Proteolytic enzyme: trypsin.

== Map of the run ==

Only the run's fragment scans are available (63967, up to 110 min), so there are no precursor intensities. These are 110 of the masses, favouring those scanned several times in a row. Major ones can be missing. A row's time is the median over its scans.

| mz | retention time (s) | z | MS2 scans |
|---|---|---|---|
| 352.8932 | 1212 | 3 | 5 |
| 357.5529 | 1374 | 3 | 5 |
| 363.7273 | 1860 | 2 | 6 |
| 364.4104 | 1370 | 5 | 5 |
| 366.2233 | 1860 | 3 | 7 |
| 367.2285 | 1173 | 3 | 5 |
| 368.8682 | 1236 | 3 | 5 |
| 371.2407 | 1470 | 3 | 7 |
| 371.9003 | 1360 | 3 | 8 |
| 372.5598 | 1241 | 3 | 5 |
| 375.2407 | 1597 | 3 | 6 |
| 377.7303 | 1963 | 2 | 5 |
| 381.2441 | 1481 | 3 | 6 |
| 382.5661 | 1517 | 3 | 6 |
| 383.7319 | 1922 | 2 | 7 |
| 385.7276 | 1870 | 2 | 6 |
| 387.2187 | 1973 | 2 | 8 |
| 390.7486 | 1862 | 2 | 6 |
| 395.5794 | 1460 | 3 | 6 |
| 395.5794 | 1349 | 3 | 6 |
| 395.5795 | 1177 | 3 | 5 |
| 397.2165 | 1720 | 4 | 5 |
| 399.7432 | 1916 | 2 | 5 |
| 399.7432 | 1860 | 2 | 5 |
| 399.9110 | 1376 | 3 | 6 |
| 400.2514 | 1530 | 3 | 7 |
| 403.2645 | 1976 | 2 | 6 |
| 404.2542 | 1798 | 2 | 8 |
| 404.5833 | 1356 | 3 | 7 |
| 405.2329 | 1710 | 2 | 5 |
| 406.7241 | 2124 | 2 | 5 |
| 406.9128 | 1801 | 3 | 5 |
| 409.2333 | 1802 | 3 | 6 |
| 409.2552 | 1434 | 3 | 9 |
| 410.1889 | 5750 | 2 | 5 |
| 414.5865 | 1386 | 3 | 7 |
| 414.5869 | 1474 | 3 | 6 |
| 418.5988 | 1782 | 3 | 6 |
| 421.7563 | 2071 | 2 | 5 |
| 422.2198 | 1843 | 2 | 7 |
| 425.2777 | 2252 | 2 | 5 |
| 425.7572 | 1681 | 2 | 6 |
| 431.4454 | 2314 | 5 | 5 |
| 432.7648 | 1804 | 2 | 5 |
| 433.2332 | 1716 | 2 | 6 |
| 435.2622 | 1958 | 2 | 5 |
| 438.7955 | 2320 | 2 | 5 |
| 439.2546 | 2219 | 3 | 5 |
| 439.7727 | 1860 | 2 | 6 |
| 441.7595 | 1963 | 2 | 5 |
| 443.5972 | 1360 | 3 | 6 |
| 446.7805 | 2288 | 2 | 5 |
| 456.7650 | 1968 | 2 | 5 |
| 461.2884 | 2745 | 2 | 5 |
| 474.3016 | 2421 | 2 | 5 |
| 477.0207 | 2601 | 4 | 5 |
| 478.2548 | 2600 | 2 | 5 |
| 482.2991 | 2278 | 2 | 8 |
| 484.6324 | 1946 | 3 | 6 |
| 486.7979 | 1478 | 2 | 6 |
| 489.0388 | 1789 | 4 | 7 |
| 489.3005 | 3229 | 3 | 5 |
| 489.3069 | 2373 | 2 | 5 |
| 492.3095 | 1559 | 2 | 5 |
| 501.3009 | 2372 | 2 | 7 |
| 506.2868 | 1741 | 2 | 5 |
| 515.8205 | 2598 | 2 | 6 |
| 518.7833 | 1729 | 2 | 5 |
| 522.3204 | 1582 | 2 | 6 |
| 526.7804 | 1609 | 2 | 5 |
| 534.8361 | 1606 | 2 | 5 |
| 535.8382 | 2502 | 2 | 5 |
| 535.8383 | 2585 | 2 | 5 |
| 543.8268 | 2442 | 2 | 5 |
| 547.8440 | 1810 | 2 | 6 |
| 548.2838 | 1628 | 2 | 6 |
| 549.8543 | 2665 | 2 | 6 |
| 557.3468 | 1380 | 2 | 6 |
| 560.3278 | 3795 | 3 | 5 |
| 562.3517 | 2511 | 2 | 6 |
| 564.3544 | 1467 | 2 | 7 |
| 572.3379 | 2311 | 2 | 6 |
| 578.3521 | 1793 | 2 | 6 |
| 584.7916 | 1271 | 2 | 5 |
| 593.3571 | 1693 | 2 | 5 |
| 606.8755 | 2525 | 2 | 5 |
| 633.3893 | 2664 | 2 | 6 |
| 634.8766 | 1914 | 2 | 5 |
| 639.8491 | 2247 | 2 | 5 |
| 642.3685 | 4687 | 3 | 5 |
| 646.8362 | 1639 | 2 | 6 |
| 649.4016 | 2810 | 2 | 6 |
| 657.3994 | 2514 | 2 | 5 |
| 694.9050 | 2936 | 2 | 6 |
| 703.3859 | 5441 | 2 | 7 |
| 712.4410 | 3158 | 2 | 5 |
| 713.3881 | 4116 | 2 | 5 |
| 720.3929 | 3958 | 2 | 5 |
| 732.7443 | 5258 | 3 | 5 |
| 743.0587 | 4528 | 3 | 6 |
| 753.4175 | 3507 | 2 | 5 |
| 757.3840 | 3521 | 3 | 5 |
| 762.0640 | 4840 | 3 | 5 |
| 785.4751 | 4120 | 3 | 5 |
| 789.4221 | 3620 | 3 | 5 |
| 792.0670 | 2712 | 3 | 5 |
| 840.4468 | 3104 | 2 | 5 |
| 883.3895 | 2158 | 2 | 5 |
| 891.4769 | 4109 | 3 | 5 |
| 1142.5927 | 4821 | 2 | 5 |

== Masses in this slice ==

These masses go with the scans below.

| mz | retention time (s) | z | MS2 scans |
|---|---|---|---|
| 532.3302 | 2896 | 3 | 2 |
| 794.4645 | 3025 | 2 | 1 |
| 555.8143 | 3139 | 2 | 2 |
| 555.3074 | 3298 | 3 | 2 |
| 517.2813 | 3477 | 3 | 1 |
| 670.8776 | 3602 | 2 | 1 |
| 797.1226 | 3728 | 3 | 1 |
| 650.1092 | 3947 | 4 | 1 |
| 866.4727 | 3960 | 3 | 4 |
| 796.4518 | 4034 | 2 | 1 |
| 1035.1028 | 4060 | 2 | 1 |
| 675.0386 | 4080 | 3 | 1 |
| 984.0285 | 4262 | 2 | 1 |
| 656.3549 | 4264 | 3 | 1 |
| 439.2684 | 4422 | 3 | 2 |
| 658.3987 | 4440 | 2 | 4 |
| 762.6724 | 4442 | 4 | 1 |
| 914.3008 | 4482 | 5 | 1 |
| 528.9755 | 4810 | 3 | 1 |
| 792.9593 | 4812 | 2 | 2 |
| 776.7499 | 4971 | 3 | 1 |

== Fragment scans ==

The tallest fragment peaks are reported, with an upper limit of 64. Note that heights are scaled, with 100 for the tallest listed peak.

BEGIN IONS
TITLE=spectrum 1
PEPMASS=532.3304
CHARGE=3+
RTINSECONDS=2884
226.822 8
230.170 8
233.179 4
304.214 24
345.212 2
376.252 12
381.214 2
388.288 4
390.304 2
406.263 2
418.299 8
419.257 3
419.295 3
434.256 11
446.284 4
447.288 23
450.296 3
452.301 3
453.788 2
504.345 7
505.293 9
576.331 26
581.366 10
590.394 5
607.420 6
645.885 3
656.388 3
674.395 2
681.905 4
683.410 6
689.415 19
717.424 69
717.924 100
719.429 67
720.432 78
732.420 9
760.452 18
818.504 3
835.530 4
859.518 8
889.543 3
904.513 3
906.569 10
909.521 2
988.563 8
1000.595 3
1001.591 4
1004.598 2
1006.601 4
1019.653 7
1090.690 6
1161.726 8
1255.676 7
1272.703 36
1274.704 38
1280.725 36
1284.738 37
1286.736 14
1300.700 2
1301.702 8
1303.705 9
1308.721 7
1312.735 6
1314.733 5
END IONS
Annotation:
- y2, 607.420
- y2++, 304.214
- y4, 835.530
- y5, 906.569
- y5++, 453.788
- y6, 1019.653
- y7, 1090.690
- y8, 1161.726
- y8++, 581.366
- b1, 434.256
- b2, 505.293
- b3, 576.331
- b4, 689.415
- b5, 760.452
- b6, 859.518
- b7, 988.563
- y2-NH3, 590.394
- y3-NH3, 719.429
- y4-NH3, 818.504
- y5-NH3, 889.543
- a1, 406.263
Proposed peptides:
- [TMTpro]-EAALAVEK[TMTpro]R (secure, 99%)

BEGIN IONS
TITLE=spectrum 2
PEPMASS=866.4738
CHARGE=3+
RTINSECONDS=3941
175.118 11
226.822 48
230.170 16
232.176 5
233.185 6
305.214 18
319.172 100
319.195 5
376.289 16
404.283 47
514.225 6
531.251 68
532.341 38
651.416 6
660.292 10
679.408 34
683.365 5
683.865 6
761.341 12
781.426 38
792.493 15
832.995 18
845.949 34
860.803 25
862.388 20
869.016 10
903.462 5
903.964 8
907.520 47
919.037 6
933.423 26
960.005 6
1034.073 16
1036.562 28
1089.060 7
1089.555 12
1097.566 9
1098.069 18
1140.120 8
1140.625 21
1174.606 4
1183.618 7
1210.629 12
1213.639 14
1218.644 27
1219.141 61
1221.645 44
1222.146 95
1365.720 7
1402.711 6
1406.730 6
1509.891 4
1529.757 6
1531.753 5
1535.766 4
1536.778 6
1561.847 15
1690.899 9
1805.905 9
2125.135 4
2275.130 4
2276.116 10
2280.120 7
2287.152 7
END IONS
Annotation:
- y1, 175.118
- y3, 319.172
- y5, 531.251
- y6, 660.292
- y7, 761.341
- y8, 862.388
- y9, 933.423
- y10, 1365.720
- y10++, 683.365
- y12, 1561.847
- y12++, 781.426
- y13, 1690.899
- y13++, 845.949
- y14, 1805.905
- y14++, 903.462
- y15++, 960.005
- y17++, 1097.566
- b1, 404.283
- b2, 532.341
- b3, 679.408
- b4, 792.493
- b5, 907.520
- b6, 1036.562
- b9++, 832.995
- b11++, 919.037
- b13++, 1034.073
- b15++, 1140.120
- y5-NH3, 514.225
- y17-NH3++, 1089.060
- a1, 376.289
- a3, 651.416
- precursor-NH3+++, 860.803
- whole tag, 305.214
- y10++ iso1, 683.865
- y14++ iso1, 903.964
- y17-NH3++ iso1, 1089.555
- y17++ iso1, 1098.069
- b15++ iso1, 1140.625
Proposed peptides:
- [TMTpro]-VQFIDEPVK[TMTpro]ATTEPDGSR (secure, 99%)

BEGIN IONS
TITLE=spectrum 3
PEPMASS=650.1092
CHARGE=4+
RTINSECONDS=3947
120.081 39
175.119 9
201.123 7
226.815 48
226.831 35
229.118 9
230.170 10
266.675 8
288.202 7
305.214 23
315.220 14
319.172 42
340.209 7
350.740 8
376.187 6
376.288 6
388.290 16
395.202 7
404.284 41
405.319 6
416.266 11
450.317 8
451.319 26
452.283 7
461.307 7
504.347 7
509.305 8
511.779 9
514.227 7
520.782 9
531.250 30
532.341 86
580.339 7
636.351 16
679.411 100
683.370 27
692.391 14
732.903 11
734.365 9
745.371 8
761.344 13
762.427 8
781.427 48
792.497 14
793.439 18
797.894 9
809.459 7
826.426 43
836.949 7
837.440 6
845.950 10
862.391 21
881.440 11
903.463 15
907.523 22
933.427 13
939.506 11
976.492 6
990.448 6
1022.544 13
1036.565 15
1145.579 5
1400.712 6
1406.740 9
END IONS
The same neutral mass as scan 2, at another charge and at about the same time. Recurring here: that scan's y5, y7, y8, y9, y10++, y12++, y13++ and y14++.
Annotation:
- y1, 175.119
- y3, 319.172
- y5, 531.250
- y7, 761.344
- y8, 862.391
- y9, 933.427
- y10++, 683.370
- y11++, 732.903
- y12++, 781.427
- y13++, 845.950
- y14++, 903.463
- b1, 404.284
- b2, 532.341
- b3, 679.411
- b4, 792.497
- b5, 907.523
- b6, 1036.565
- y5-NH3, 514.227
- y13-H2O++, 836.949
- y13-NH3++, 837.440
- a1, 376.288
- a2, 504.347
- internal ID-CO, 201.123
- internal ID, 229.118
- internal FID, 376.187
- immonium F, 120.081
- whole tag, 305.214
Proposed peptides:
- [TMTpro]-VQFIDEPVK[TMTpro]ATTEPDGSR (secure, 99%)

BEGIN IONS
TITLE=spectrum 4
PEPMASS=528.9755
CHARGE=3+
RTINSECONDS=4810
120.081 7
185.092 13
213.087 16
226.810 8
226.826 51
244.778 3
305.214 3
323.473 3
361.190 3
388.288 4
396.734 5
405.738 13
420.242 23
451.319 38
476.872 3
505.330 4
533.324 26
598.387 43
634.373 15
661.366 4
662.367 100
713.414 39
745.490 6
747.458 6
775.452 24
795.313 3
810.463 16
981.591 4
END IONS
Annotation:
- y1, 451.319
- y2, 598.387
- y3, 713.414
- y4, 810.463
- y4++, 405.738
- b1, 420.242
- b2, 533.324
- b3, 662.367
- b4, 775.452
- y4-H2O++, 396.734
- a2, 505.330
- a3, 634.373
- a4, 747.458
- internal PD-CO, 185.092
- internal PD, 213.087
- immonium F, 120.081
- whole tag, 305.214
Proposed peptides:
- [TMTpro]-DLELPDFK[TMTpro] (secure, 99%)

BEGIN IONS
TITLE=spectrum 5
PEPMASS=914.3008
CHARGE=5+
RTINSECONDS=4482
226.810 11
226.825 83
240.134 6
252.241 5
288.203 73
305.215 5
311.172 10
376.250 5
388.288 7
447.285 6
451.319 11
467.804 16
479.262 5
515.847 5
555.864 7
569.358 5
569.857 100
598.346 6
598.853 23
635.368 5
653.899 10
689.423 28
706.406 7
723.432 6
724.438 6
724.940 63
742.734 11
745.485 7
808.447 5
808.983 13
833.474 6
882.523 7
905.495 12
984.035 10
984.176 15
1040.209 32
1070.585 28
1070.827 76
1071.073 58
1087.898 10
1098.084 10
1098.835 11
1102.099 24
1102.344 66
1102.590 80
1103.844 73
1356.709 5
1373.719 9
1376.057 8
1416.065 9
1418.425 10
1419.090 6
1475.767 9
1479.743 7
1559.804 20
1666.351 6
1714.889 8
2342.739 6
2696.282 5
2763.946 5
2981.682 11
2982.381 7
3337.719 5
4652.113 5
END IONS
Annotation:
- y2, 288.203
- y5++, 467.804
- y7++, 598.853
- y25++, 1475.767
- y25+++, 984.176
- y27++, 1559.804
- y27+++, 1040.209
- y30++, 1666.351
- y31++, 1714.889
- b1, 376.250
- b2, 447.285
- b4, 635.368
- b5, 706.406
- b6++, 569.857
- b8++, 653.899
- b9++, 689.423
- b10++, 724.940
- b12++, 808.983
- b22+++, 833.474
- internal PAA, 240.134
- internal PAAA, 311.172
- internal PAAAPA, 479.262
- whole tag, 305.215
Proposed peptides:
- [TMTpro]-AASTAK[TMTpro]PAAAPAPAAAATAGDRPAEIEFADFDK[TMTpro]VDLR selected as M+1 (probable, 90%)

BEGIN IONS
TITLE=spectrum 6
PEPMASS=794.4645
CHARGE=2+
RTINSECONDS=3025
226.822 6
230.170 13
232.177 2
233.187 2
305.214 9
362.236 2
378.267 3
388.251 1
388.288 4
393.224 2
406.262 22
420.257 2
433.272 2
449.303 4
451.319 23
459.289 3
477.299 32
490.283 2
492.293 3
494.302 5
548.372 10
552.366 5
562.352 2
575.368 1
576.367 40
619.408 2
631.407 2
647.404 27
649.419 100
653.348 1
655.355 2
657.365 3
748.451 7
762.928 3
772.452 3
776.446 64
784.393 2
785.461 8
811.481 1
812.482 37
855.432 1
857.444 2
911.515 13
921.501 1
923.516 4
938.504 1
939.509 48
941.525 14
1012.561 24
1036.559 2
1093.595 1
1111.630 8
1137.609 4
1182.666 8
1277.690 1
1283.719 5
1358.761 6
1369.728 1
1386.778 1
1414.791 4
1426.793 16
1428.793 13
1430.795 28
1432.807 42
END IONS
Annotation:
- y1, 451.319
- y2, 552.366
- y3, 649.419
- y4, 812.482
- y5, 941.525
- y6, 1012.561
- y7, 1111.630
- y8, 1182.666
- b1, 406.262
- b2, 477.299
- b3, 576.367
- b4, 647.404
- b5, 776.446
- b6, 939.509
- b7, 1036.559
- b8, 1137.609
- y3-H2O, 631.407
- y5-H2O, 923.516
- b2-H2O, 459.289
- b6-H2O, 921.501
- a1, 378.267
- a2, 449.303
- a3, 548.372
- a4, 619.408
- a5, 748.451
- a6, 911.515
- precursor-H2O++, 785.461
- whole tag, 305.214
Proposed peptides:
- [TMTpro]-TAVAEYPTK[TMTpro] (secure, 99%)

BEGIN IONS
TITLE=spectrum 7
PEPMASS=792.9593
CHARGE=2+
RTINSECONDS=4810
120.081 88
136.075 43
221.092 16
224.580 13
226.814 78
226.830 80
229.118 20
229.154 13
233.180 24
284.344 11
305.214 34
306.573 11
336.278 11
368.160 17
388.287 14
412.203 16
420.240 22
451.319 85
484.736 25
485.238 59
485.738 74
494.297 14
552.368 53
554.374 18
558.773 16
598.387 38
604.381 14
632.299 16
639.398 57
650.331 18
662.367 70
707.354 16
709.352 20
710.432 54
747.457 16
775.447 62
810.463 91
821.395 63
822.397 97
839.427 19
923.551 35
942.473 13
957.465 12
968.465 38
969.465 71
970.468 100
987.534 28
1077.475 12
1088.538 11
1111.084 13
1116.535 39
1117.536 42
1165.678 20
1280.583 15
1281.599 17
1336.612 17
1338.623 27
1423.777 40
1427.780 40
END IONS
Same neutral mass as scan 4, at another charge and at about the same time. Shared peaks include scan 4's b1, b3, b4, y1, y2 and y4.
Annotation:
- y1, 451.319
- y2, 598.387
- y4, 810.463
- y5, 923.551
- y7, 1165.678
- b1, 420.240
- b3, 662.367
- b4, 775.447
- b6, 987.534
- a4, 747.457
- immonium F, 120.081
- whole tag, 305.214
Proposed peptides:
- [TMTpro]-DLELPDFK[TMTpro] (probable, 95%)
Probable second peptide in the scan: [TMTpro]-SEEGNFFYGVEVASTK[TMTpro] [z=3] - y2 552.368, y3 639.398, b3 650.331, b4 707.354, y4 710.432, b5 821.395, b6 968.465

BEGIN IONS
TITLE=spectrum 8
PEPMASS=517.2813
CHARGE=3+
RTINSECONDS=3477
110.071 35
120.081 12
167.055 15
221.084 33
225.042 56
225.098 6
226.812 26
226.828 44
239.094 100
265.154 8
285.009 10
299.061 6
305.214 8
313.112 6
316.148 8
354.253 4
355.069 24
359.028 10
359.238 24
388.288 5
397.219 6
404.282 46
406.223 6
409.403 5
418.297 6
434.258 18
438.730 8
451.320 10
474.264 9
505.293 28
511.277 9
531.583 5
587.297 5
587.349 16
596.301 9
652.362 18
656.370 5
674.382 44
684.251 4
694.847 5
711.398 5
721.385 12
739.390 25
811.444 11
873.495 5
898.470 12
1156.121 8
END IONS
Annotation:
- y3, 359.238
- y4, 474.264
- y5, 587.349
- y6, 674.382
- y7, 811.444
- y7++, 406.223
- y8, 898.470
- b1, 434.258
- b2, 505.293
- b3, 652.362
- b4, 739.390
- b5++, 438.730
- b8++, 596.301
- y6-H2O, 656.370
- y7-H2O++, 397.219
- b4-H2O, 721.385
- b8-H2O++, 587.297
- a4, 711.398
- precursor-H2O+++, 511.277
- internal SLD, 316.148
- immonium H, 110.071
- immonium F, 120.081
- whole tag, 305.214
Proposed peptides:
- [TMTpro]-EAFSHSLDLAR (secure, 99%)

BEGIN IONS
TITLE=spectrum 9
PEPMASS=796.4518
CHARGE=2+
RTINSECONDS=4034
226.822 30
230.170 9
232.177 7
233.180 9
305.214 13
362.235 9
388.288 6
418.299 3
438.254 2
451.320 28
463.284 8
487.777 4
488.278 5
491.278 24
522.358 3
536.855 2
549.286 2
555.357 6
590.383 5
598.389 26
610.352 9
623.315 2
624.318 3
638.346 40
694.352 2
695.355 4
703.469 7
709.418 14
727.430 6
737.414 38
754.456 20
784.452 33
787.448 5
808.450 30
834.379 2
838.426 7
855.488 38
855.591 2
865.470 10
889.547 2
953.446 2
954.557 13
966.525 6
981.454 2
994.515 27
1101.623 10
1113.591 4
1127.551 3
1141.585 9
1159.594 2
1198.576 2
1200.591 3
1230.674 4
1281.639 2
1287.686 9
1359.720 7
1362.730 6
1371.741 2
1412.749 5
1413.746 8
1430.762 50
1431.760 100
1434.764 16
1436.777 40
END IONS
Annotation:
- y1, 451.320
- y2, 598.389
- y3, 727.430
- y4, 784.452
- y5, 855.488
- y6, 954.557
- y7, 1101.623
- y8, 1230.674
- b1, 362.235
- b2, 491.278
- b3, 638.346
- b4, 737.414
- b5, 808.450
- b6, 865.470
- b7, 994.515
- b8, 1141.585
- y3-H2O, 709.418
- a2, 463.284
- a3, 610.352
- a7, 966.525
- a8, 1113.591
- precursor-H2O++, 787.448
- whole tag, 305.214
Proposed peptides:
- [TMTpro]-GEFVAGEFK[TMTpro] (secure, 99%)

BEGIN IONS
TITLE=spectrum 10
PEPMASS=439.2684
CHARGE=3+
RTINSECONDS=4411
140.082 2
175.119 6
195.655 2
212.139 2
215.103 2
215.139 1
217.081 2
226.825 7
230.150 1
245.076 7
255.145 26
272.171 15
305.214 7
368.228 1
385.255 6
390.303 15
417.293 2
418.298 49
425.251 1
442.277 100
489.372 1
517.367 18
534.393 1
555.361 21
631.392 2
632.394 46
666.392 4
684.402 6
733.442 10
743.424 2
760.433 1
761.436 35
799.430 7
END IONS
Annotation:
- y1, 175.119
- y2, 272.171
- y3, 385.255
- y4, 442.277
- y5, 555.361
- y6, 684.402
- y7, 799.430
- b1, 418.298
- b2, 517.367
- b3, 632.394
- b4, 761.436
- y2-NH3, 255.145
- y3-NH3, 368.228
- y4-NH3, 425.251
- y6-H2O, 666.392
- b4-H2O, 743.424
- a1, 390.303
- a2, 489.372
- a4, 733.442
- internal VD, 215.103
- internal DE-CO, 217.081
- internal DE, 245.076
- whole tag, 305.214
Proposed peptides:
- [TMTpro]-IVDEIGLPR (secure, 99%)

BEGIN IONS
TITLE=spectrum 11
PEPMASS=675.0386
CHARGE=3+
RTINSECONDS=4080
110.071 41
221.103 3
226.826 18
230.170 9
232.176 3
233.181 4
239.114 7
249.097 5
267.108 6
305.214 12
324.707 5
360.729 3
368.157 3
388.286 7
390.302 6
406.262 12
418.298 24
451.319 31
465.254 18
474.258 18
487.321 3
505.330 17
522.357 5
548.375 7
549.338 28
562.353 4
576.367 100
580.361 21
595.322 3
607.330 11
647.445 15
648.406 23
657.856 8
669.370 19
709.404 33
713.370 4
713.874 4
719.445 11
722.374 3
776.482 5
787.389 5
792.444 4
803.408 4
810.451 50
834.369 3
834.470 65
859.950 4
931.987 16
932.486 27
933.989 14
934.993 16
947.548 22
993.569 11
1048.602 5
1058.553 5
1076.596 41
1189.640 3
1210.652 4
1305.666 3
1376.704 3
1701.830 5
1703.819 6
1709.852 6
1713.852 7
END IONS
Annotation:
- y1, 451.319
- y2, 580.361
- y3, 709.404
- y4, 810.451
- y5++, 474.258
- y7, 1189.640
- y7++, 595.322
- y11++, 803.408
- b1, 418.298
- b2, 549.338
- b3, 648.406
- b4, 719.445
- b5, 834.470
- b6, 947.548
- b7, 1076.596
- b8++, 607.330
- b9++, 657.856
- b10++, 722.374
- y2-H2O, 562.353
- y4-H2O, 792.444
- y5-H2O++, 465.254
- b10-H2O++, 713.370
- a1, 390.302
- a7, 1048.602
- internal HT-H2O, 221.103
- internal HT, 239.114
- internal EH-H2O, 249.097
- internal EH, 267.108
- internal EHT, 368.157
- immonium H, 110.071
- whole tag, 305.214
- b10-H2O++ iso1, 713.874
Proposed peptides:
- [TMTpro]-LMVADLEHTEEK[TMTpro] (secure, 99%)

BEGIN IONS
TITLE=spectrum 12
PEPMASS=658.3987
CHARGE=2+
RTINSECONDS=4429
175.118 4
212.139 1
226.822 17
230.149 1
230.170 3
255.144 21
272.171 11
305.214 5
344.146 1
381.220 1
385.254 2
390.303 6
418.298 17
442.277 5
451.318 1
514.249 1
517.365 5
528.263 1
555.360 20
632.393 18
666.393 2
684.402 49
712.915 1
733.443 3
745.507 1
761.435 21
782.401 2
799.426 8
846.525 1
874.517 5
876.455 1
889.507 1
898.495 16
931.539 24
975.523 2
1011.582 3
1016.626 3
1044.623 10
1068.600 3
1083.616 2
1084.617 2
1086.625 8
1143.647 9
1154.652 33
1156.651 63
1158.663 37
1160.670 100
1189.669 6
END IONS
Same neutral mass as scan 10, at another charge and at about the same time. Shared peaks include scan 10's b4, y1, y2, y3, y4, y5, y6 and y7.
Annotation:
- y1, 175.118
- y2, 272.171
- y3, 385.254
- y4, 442.277
- y5, 555.360
- y6, 684.402
- y7, 799.426
- y8, 898.495
- b1, 418.298
- b2, 517.365
- b3, 632.393
- b4, 761.435
- b5, 874.517
- b6, 931.539
- b7, 1044.623
- y2-NH3, 255.144
- y6-H2O, 666.393
- y7-NH3, 782.401
- a1, 390.303
- a4, 733.443
- a5, 846.525
- a7, 1016.626
- internal VDE, 344.146
- whole tag, 305.214
Proposed peptides:
- [TMTpro]-IVDEIGLPR (secure, 99%)

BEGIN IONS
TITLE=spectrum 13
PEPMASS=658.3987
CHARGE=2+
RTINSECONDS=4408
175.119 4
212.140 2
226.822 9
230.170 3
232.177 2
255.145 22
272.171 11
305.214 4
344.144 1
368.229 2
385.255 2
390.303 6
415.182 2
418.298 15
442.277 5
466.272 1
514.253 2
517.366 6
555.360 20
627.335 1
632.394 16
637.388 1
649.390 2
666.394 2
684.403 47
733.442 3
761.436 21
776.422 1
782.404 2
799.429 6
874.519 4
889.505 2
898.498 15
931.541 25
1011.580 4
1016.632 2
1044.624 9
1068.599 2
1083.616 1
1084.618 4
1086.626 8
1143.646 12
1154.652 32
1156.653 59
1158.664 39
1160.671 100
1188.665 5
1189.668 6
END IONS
Same precursor as scan 12 and at about the same time. The peaks in common include that scan's y1, y2, y3, y4, y5, y6, y7 and y8.
Annotation:
- y1, 175.119
- y2, 272.171
- y3, 385.255
- y4, 442.277
- y5, 555.360
- y6, 684.403
- y7, 799.429
- y8, 898.498
- b1, 418.298
- b2, 517.366
- b3, 632.394
- b4, 761.436
- b5, 874.519
- b6, 931.541
- b7, 1044.624
- y2-NH3, 255.145
- y3-NH3, 368.229
- y6-H2O, 666.394
- y7-NH3, 782.404
- a1, 390.303
- a4, 733.442
- a7, 1016.632
- precursor-H2O++, 649.390
- internal VDE, 344.144
- internal DEIG, 415.182
- whole tag, 305.214
Proposed peptides:
- [TMTpro]-IVDEIGLPR (secure, 99%)

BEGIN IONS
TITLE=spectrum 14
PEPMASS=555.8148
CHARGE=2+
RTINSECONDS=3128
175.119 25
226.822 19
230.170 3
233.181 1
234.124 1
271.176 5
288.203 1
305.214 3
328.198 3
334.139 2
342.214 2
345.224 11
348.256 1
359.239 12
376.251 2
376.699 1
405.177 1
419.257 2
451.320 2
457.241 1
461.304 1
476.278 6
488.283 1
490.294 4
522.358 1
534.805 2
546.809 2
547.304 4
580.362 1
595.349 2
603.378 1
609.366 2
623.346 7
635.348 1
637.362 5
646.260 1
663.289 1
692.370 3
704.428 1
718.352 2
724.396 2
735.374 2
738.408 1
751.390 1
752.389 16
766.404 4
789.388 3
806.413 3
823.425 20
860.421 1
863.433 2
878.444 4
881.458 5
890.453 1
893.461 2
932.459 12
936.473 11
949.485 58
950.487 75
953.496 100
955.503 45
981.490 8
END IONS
Annotation:
- y1, 175.119
- y2, 288.203
- y3, 359.239
- y4, 488.283
- y5, 635.348
- y6, 692.370
- b1, 419.257
- b2, 476.278
- b3, 623.346
- b4, 752.389
- b5, 823.425
- y2-NH3, 271.176
- y3-NH3, 342.214
- a3, 595.349
- a4, 724.396
- precursor-H2O++, 546.809
- precursor-NH3++, 547.304
- internal GFE, 334.139
- internal GFEA, 405.177
- whole tag, 305.214
Proposed peptides:
- [TMTpro]-NGFEALR (secure, 99%)

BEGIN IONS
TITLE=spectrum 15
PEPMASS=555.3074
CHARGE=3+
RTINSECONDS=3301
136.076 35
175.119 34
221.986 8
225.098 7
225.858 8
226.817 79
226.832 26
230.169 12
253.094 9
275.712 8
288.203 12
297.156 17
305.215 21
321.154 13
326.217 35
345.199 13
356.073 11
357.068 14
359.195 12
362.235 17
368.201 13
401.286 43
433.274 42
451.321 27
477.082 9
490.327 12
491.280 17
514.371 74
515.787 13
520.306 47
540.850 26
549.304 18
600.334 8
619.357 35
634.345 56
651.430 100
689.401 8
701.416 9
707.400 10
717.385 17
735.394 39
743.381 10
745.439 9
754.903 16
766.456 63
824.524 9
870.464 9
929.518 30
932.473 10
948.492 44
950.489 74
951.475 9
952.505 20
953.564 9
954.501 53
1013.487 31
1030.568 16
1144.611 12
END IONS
Annotation:
- y1, 175.119
- y2, 288.203
- y3, 401.286
- y4, 514.371
- y5, 651.430
- y5++, 326.217
- y6, 766.456
- y7, 929.518
- y8, 1030.568
- y8++, 515.787
- y9, 1144.611
- b1, 362.235
- b2, 433.274
- b3, 520.306
- b4, 634.345
- b5, 735.394
- b7, 1013.487
- b5-H2O, 717.385
- a5, 707.400
- precursor-H2O+++, 549.304
- internal DH-CO, 225.098
- internal DH, 253.094
- immonium Y, 136.076
- whole tag, 305.215
Proposed peptides:
- [TMTpro]-GASNTYDHLIIR (secure, 99%)

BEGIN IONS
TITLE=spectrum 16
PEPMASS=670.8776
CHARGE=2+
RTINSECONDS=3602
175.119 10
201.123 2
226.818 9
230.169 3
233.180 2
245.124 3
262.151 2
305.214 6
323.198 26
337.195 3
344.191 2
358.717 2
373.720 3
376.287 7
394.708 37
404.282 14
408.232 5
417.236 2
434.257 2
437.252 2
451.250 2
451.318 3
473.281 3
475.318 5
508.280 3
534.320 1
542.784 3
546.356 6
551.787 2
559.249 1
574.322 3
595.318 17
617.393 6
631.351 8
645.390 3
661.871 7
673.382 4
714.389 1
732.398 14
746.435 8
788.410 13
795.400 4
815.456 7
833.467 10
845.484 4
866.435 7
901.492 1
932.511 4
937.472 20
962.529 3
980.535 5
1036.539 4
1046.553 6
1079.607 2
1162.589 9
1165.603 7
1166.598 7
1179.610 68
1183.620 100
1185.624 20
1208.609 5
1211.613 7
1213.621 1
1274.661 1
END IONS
Annotation:
- y1, 175.119
- y2, 262.151
- y5, 595.318
- y7, 795.400
- y8, 866.435
- y9, 937.472
- b1, 404.282
- b2, 475.318
- b3, 546.356
- b4, 617.393
- b5, 746.435
- b6, 833.467
- b7, 980.535
- b8, 1079.607
- y2-NH3, 245.124
- y3-NH3, 344.191
- b6-H2O, 815.456
- b7-H2O, 962.529
- a1, 376.287
- precursor-H2O++, 661.871
- whole tag, 305.214
Proposed peptides:
- [TMTpro]-VAAAESFVSR (secure, 99%)

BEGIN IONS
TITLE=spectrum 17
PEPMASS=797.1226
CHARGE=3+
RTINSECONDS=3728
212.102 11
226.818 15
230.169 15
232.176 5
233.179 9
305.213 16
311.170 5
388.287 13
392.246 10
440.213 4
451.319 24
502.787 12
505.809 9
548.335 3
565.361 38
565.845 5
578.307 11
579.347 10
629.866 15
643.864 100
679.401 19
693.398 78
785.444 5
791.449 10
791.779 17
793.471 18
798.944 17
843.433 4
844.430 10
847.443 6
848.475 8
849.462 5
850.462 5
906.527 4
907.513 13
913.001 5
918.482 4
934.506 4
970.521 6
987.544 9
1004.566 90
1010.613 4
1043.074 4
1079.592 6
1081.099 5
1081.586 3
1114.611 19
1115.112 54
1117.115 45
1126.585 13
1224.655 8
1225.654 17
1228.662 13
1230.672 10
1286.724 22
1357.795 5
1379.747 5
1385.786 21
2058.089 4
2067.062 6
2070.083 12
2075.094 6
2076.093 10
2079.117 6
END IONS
Annotation:
- y1, 451.319
- y2, 565.361
- y4, 793.471
- y5, 907.513
- y6, 1004.566
- y6++, 502.787
- y9, 1379.747
- y10++, 906.527
- b1, 392.246
- b3, 578.307
- b4, 1010.613
- b4++, 505.809
- b5++, 579.347
- b6, 1286.724
- b6++, 643.864
- b7, 1385.786
- b7++, 693.398
- b9++, 798.944
- b10++, 848.475
- b11++, 913.001
- y2-NH3, 548.335
- y6-NH3, 987.544
- a7, 1357.795
- precursor-NH3+++, 791.449
- internal PN, 212.102
- internal VPN, 311.170
- internal EVPN, 440.213
- whole tag, 305.213
- precursor-NH3+++ iso1, 791.779
Proposed peptides:
- [TMTpro]-SGEK[TMTpro]FEVPNVENK[TMTpro] (secure, 99%)

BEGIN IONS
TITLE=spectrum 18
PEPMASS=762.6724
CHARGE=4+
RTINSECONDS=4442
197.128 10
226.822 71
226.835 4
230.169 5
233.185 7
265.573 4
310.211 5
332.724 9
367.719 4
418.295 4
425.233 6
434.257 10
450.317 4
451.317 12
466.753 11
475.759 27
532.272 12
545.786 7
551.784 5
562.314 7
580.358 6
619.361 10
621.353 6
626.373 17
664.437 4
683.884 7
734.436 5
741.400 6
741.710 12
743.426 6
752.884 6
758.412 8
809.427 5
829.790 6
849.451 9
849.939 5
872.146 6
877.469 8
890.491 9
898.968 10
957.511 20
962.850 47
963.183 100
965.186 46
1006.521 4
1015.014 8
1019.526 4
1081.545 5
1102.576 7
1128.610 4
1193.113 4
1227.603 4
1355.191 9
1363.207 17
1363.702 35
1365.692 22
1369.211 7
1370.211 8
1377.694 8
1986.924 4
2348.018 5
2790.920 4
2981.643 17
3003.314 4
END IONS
Annotation:
- y3, 664.437
- y3++, 332.724
- y8++, 626.373
- y9++, 683.884
- y10++, 741.400
- y17+++, 872.146
- b1, 434.257
- b2, 562.314
- b5++, 619.361
- b10++, 898.968
- b12++, 1015.014
- precursor-NH3++++, 758.412
Proposed peptides:
- [TMTpro]-EQWGK[TMTpro]LTDDDMTIIEGK[TMTpro]R (probable, 90%)

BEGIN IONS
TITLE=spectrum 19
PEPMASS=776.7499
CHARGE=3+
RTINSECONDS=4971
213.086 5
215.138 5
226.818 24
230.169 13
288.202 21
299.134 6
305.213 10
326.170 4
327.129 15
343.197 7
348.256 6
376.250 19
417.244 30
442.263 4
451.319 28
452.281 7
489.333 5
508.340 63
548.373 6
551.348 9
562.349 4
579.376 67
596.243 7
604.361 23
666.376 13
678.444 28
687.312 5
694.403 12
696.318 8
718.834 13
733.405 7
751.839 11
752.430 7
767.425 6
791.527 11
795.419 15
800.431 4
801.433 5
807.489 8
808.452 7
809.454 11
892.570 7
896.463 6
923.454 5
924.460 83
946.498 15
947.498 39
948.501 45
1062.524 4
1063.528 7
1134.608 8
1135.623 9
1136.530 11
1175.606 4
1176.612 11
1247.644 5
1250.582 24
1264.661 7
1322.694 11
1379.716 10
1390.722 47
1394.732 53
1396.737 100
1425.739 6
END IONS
Annotation:
- y1, 451.319
- y2, 508.340
- y3, 579.376
- y4, 678.444
- y5, 791.527
- y6, 892.570
- b1, 452.281
- b2, 551.348
- b3, 666.376
- b4, 795.419
- b5, 924.460
- b7, 1136.530
- b8, 1250.582
- y3-NH3, 562.349
- a4, 767.425
- a5, 896.463
- internal PDN, 327.129
- whole tag, 305.213
Proposed peptides:
- [TMTpro]-FVDEEPDNWTLVAGK[TMTpro] (secure, 99%)

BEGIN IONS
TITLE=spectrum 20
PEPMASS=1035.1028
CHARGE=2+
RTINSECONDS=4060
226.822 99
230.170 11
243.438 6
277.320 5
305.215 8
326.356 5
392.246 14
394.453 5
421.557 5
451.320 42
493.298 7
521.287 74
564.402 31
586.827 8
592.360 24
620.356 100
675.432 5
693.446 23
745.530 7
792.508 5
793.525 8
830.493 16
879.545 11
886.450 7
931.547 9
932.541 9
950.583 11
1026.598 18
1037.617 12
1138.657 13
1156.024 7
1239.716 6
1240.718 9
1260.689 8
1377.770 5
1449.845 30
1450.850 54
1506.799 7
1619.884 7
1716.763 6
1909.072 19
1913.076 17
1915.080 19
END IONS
Annotation:
- y1, 451.320
- y2, 564.402
- y3, 693.446
- y4, 792.508
- y5, 879.545
- y6, 950.583
- y7, 1037.617
- y8, 1138.657
- y9, 1239.716
- y11, 1449.845
- b1, 392.246
- b2, 521.287
- b3, 620.356
- b5, 830.493
- b6, 931.547
- y3-H2O, 675.432
- a2, 493.298
- a3, 592.360
- precursor-NH3++, 1026.598
- whole tag, 305.215
- y9 iso1, 1240.718
Proposed peptides:
- [TMTpro]-SEVPLTTSASVEIK[TMTpro] (secure, 99%)

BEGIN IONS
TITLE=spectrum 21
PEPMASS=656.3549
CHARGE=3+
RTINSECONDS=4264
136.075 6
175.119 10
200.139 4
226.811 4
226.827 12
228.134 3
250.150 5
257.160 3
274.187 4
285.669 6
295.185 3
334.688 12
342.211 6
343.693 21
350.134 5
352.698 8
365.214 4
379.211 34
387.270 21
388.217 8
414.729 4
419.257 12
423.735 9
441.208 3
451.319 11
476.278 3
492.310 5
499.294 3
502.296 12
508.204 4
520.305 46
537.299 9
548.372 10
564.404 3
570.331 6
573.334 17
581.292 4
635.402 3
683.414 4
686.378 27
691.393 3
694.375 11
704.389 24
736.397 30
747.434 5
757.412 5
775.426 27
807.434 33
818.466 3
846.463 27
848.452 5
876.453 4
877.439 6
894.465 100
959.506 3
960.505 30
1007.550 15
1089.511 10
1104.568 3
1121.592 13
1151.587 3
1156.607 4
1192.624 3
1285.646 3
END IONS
Annotation:
- y1, 175.119
- y2, 274.187
- y3, 387.270
- y4, 502.296
- y5, 573.334
- y6, 736.397
- y7, 807.434
- y8, 894.465
- y9, 1007.550
- y10, 1121.592
- y11, 1192.624
- b1, 419.257
- b2, 520.305
- b4, 704.389
- b5, 775.426
- b6, 846.463
- b7, 960.505
- y2-NH3, 257.160
- y8-H2O, 876.453
- y8-NH3, 877.439
- y10-NH3, 1104.568
- b4-H2O, 686.378
- b5-H2O, 757.412
- a2, 492.310
- a5, 747.434
- a6, 818.466
- internal NI-CO, 200.139
- internal NI, 228.134
- internal YAD, 350.134
- internal PSAAN, 441.208
- immonium Y, 136.075
Proposed peptides:
- [TMTpro]-NTPSAANISAYADIVR (secure, 99%)

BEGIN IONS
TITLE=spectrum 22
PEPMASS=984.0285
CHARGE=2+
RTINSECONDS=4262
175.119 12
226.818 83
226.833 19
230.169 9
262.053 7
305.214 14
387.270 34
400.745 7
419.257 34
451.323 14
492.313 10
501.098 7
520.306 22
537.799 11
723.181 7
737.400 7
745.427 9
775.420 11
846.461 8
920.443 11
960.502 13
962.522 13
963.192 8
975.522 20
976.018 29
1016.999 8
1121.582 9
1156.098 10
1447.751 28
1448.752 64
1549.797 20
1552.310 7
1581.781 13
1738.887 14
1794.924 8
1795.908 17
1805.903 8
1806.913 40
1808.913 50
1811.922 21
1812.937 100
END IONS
The same neutral mass as scan 21, in a different charge state and at about the same time. Shared peaks include scan 21's b1, b2, b5, b6, b7, y1, y3 and y10.
Annotation:
- y1, 175.119
- y3, 387.270
- y10, 1121.582
- y14, 1447.751
- b1, 419.257
- b2, 520.306
- b5, 775.420
- b6, 846.461
- b7, 960.502
- a2, 492.313
- precursor-NH3++, 975.522
- whole tag, 305.214
- precursor-NH3++ iso1, 976.018
Proposed peptides:
- [TMTpro]-NTPSAANISAYADIVR (probable, 90%)

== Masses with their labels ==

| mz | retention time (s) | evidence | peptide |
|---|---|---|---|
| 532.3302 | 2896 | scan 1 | [TMTpro]-EAALAVEK[TMTpro]R |
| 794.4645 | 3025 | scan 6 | [TMTpro]-TAVAEYPTK[TMTpro] |
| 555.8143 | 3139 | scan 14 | [TMTpro]-NGFEALR |
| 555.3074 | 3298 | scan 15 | [TMTpro]-GASNTYDHLIIR |
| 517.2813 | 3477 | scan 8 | [TMTpro]-EAFSHSLDLAR |
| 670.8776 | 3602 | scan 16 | [TMTpro]-VAAAESFVSR |
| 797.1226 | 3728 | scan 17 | [TMTpro]-SGEK[TMTpro]FEVPNVENK[TMTpro] |
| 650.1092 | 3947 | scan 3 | [TMTpro]-VQFIDEPVK[TMTpro]ATTEPDGSR |
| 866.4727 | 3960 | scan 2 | [TMTpro]-VQFIDEPVK[TMTpro]ATTEPDGSR |
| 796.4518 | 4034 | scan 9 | [TMTpro]-GEFVAGEFK[TMTpro] |
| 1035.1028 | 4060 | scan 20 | [TMTpro]-SEVPLTTSASVEIK[TMTpro] |
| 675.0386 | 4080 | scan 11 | [TMTpro]-LMVADLEHTEEK[TMTpro] |
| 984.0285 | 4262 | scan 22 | [TMTpro]-NTPSAANISAYADIVR |
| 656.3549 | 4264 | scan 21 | [TMTpro]-NTPSAANISAYADIVR |
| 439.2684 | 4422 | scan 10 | [TMTpro]-IVDEIGLPR |
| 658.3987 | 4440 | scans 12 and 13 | [TMTpro]-IVDEIGLPR |
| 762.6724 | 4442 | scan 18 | [TMTpro]-EQWGK[TMTpro]LTDDDMTIIEGK[TMTpro]R |
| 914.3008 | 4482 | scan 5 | [TMTpro]-AASTAK[TMTpro]PAAAPAPAAAATAGDRPAEIEFADFDK[TMTpro]VDLR selected as M+1 |
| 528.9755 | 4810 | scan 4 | [TMTpro]-DLELPDFK[TMTpro] |
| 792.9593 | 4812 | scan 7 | [TMTpro]-DLELPDFK[TMTpro] |
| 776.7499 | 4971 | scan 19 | [TMTpro]-FVDEEPDNWTLVAGK[TMTpro] |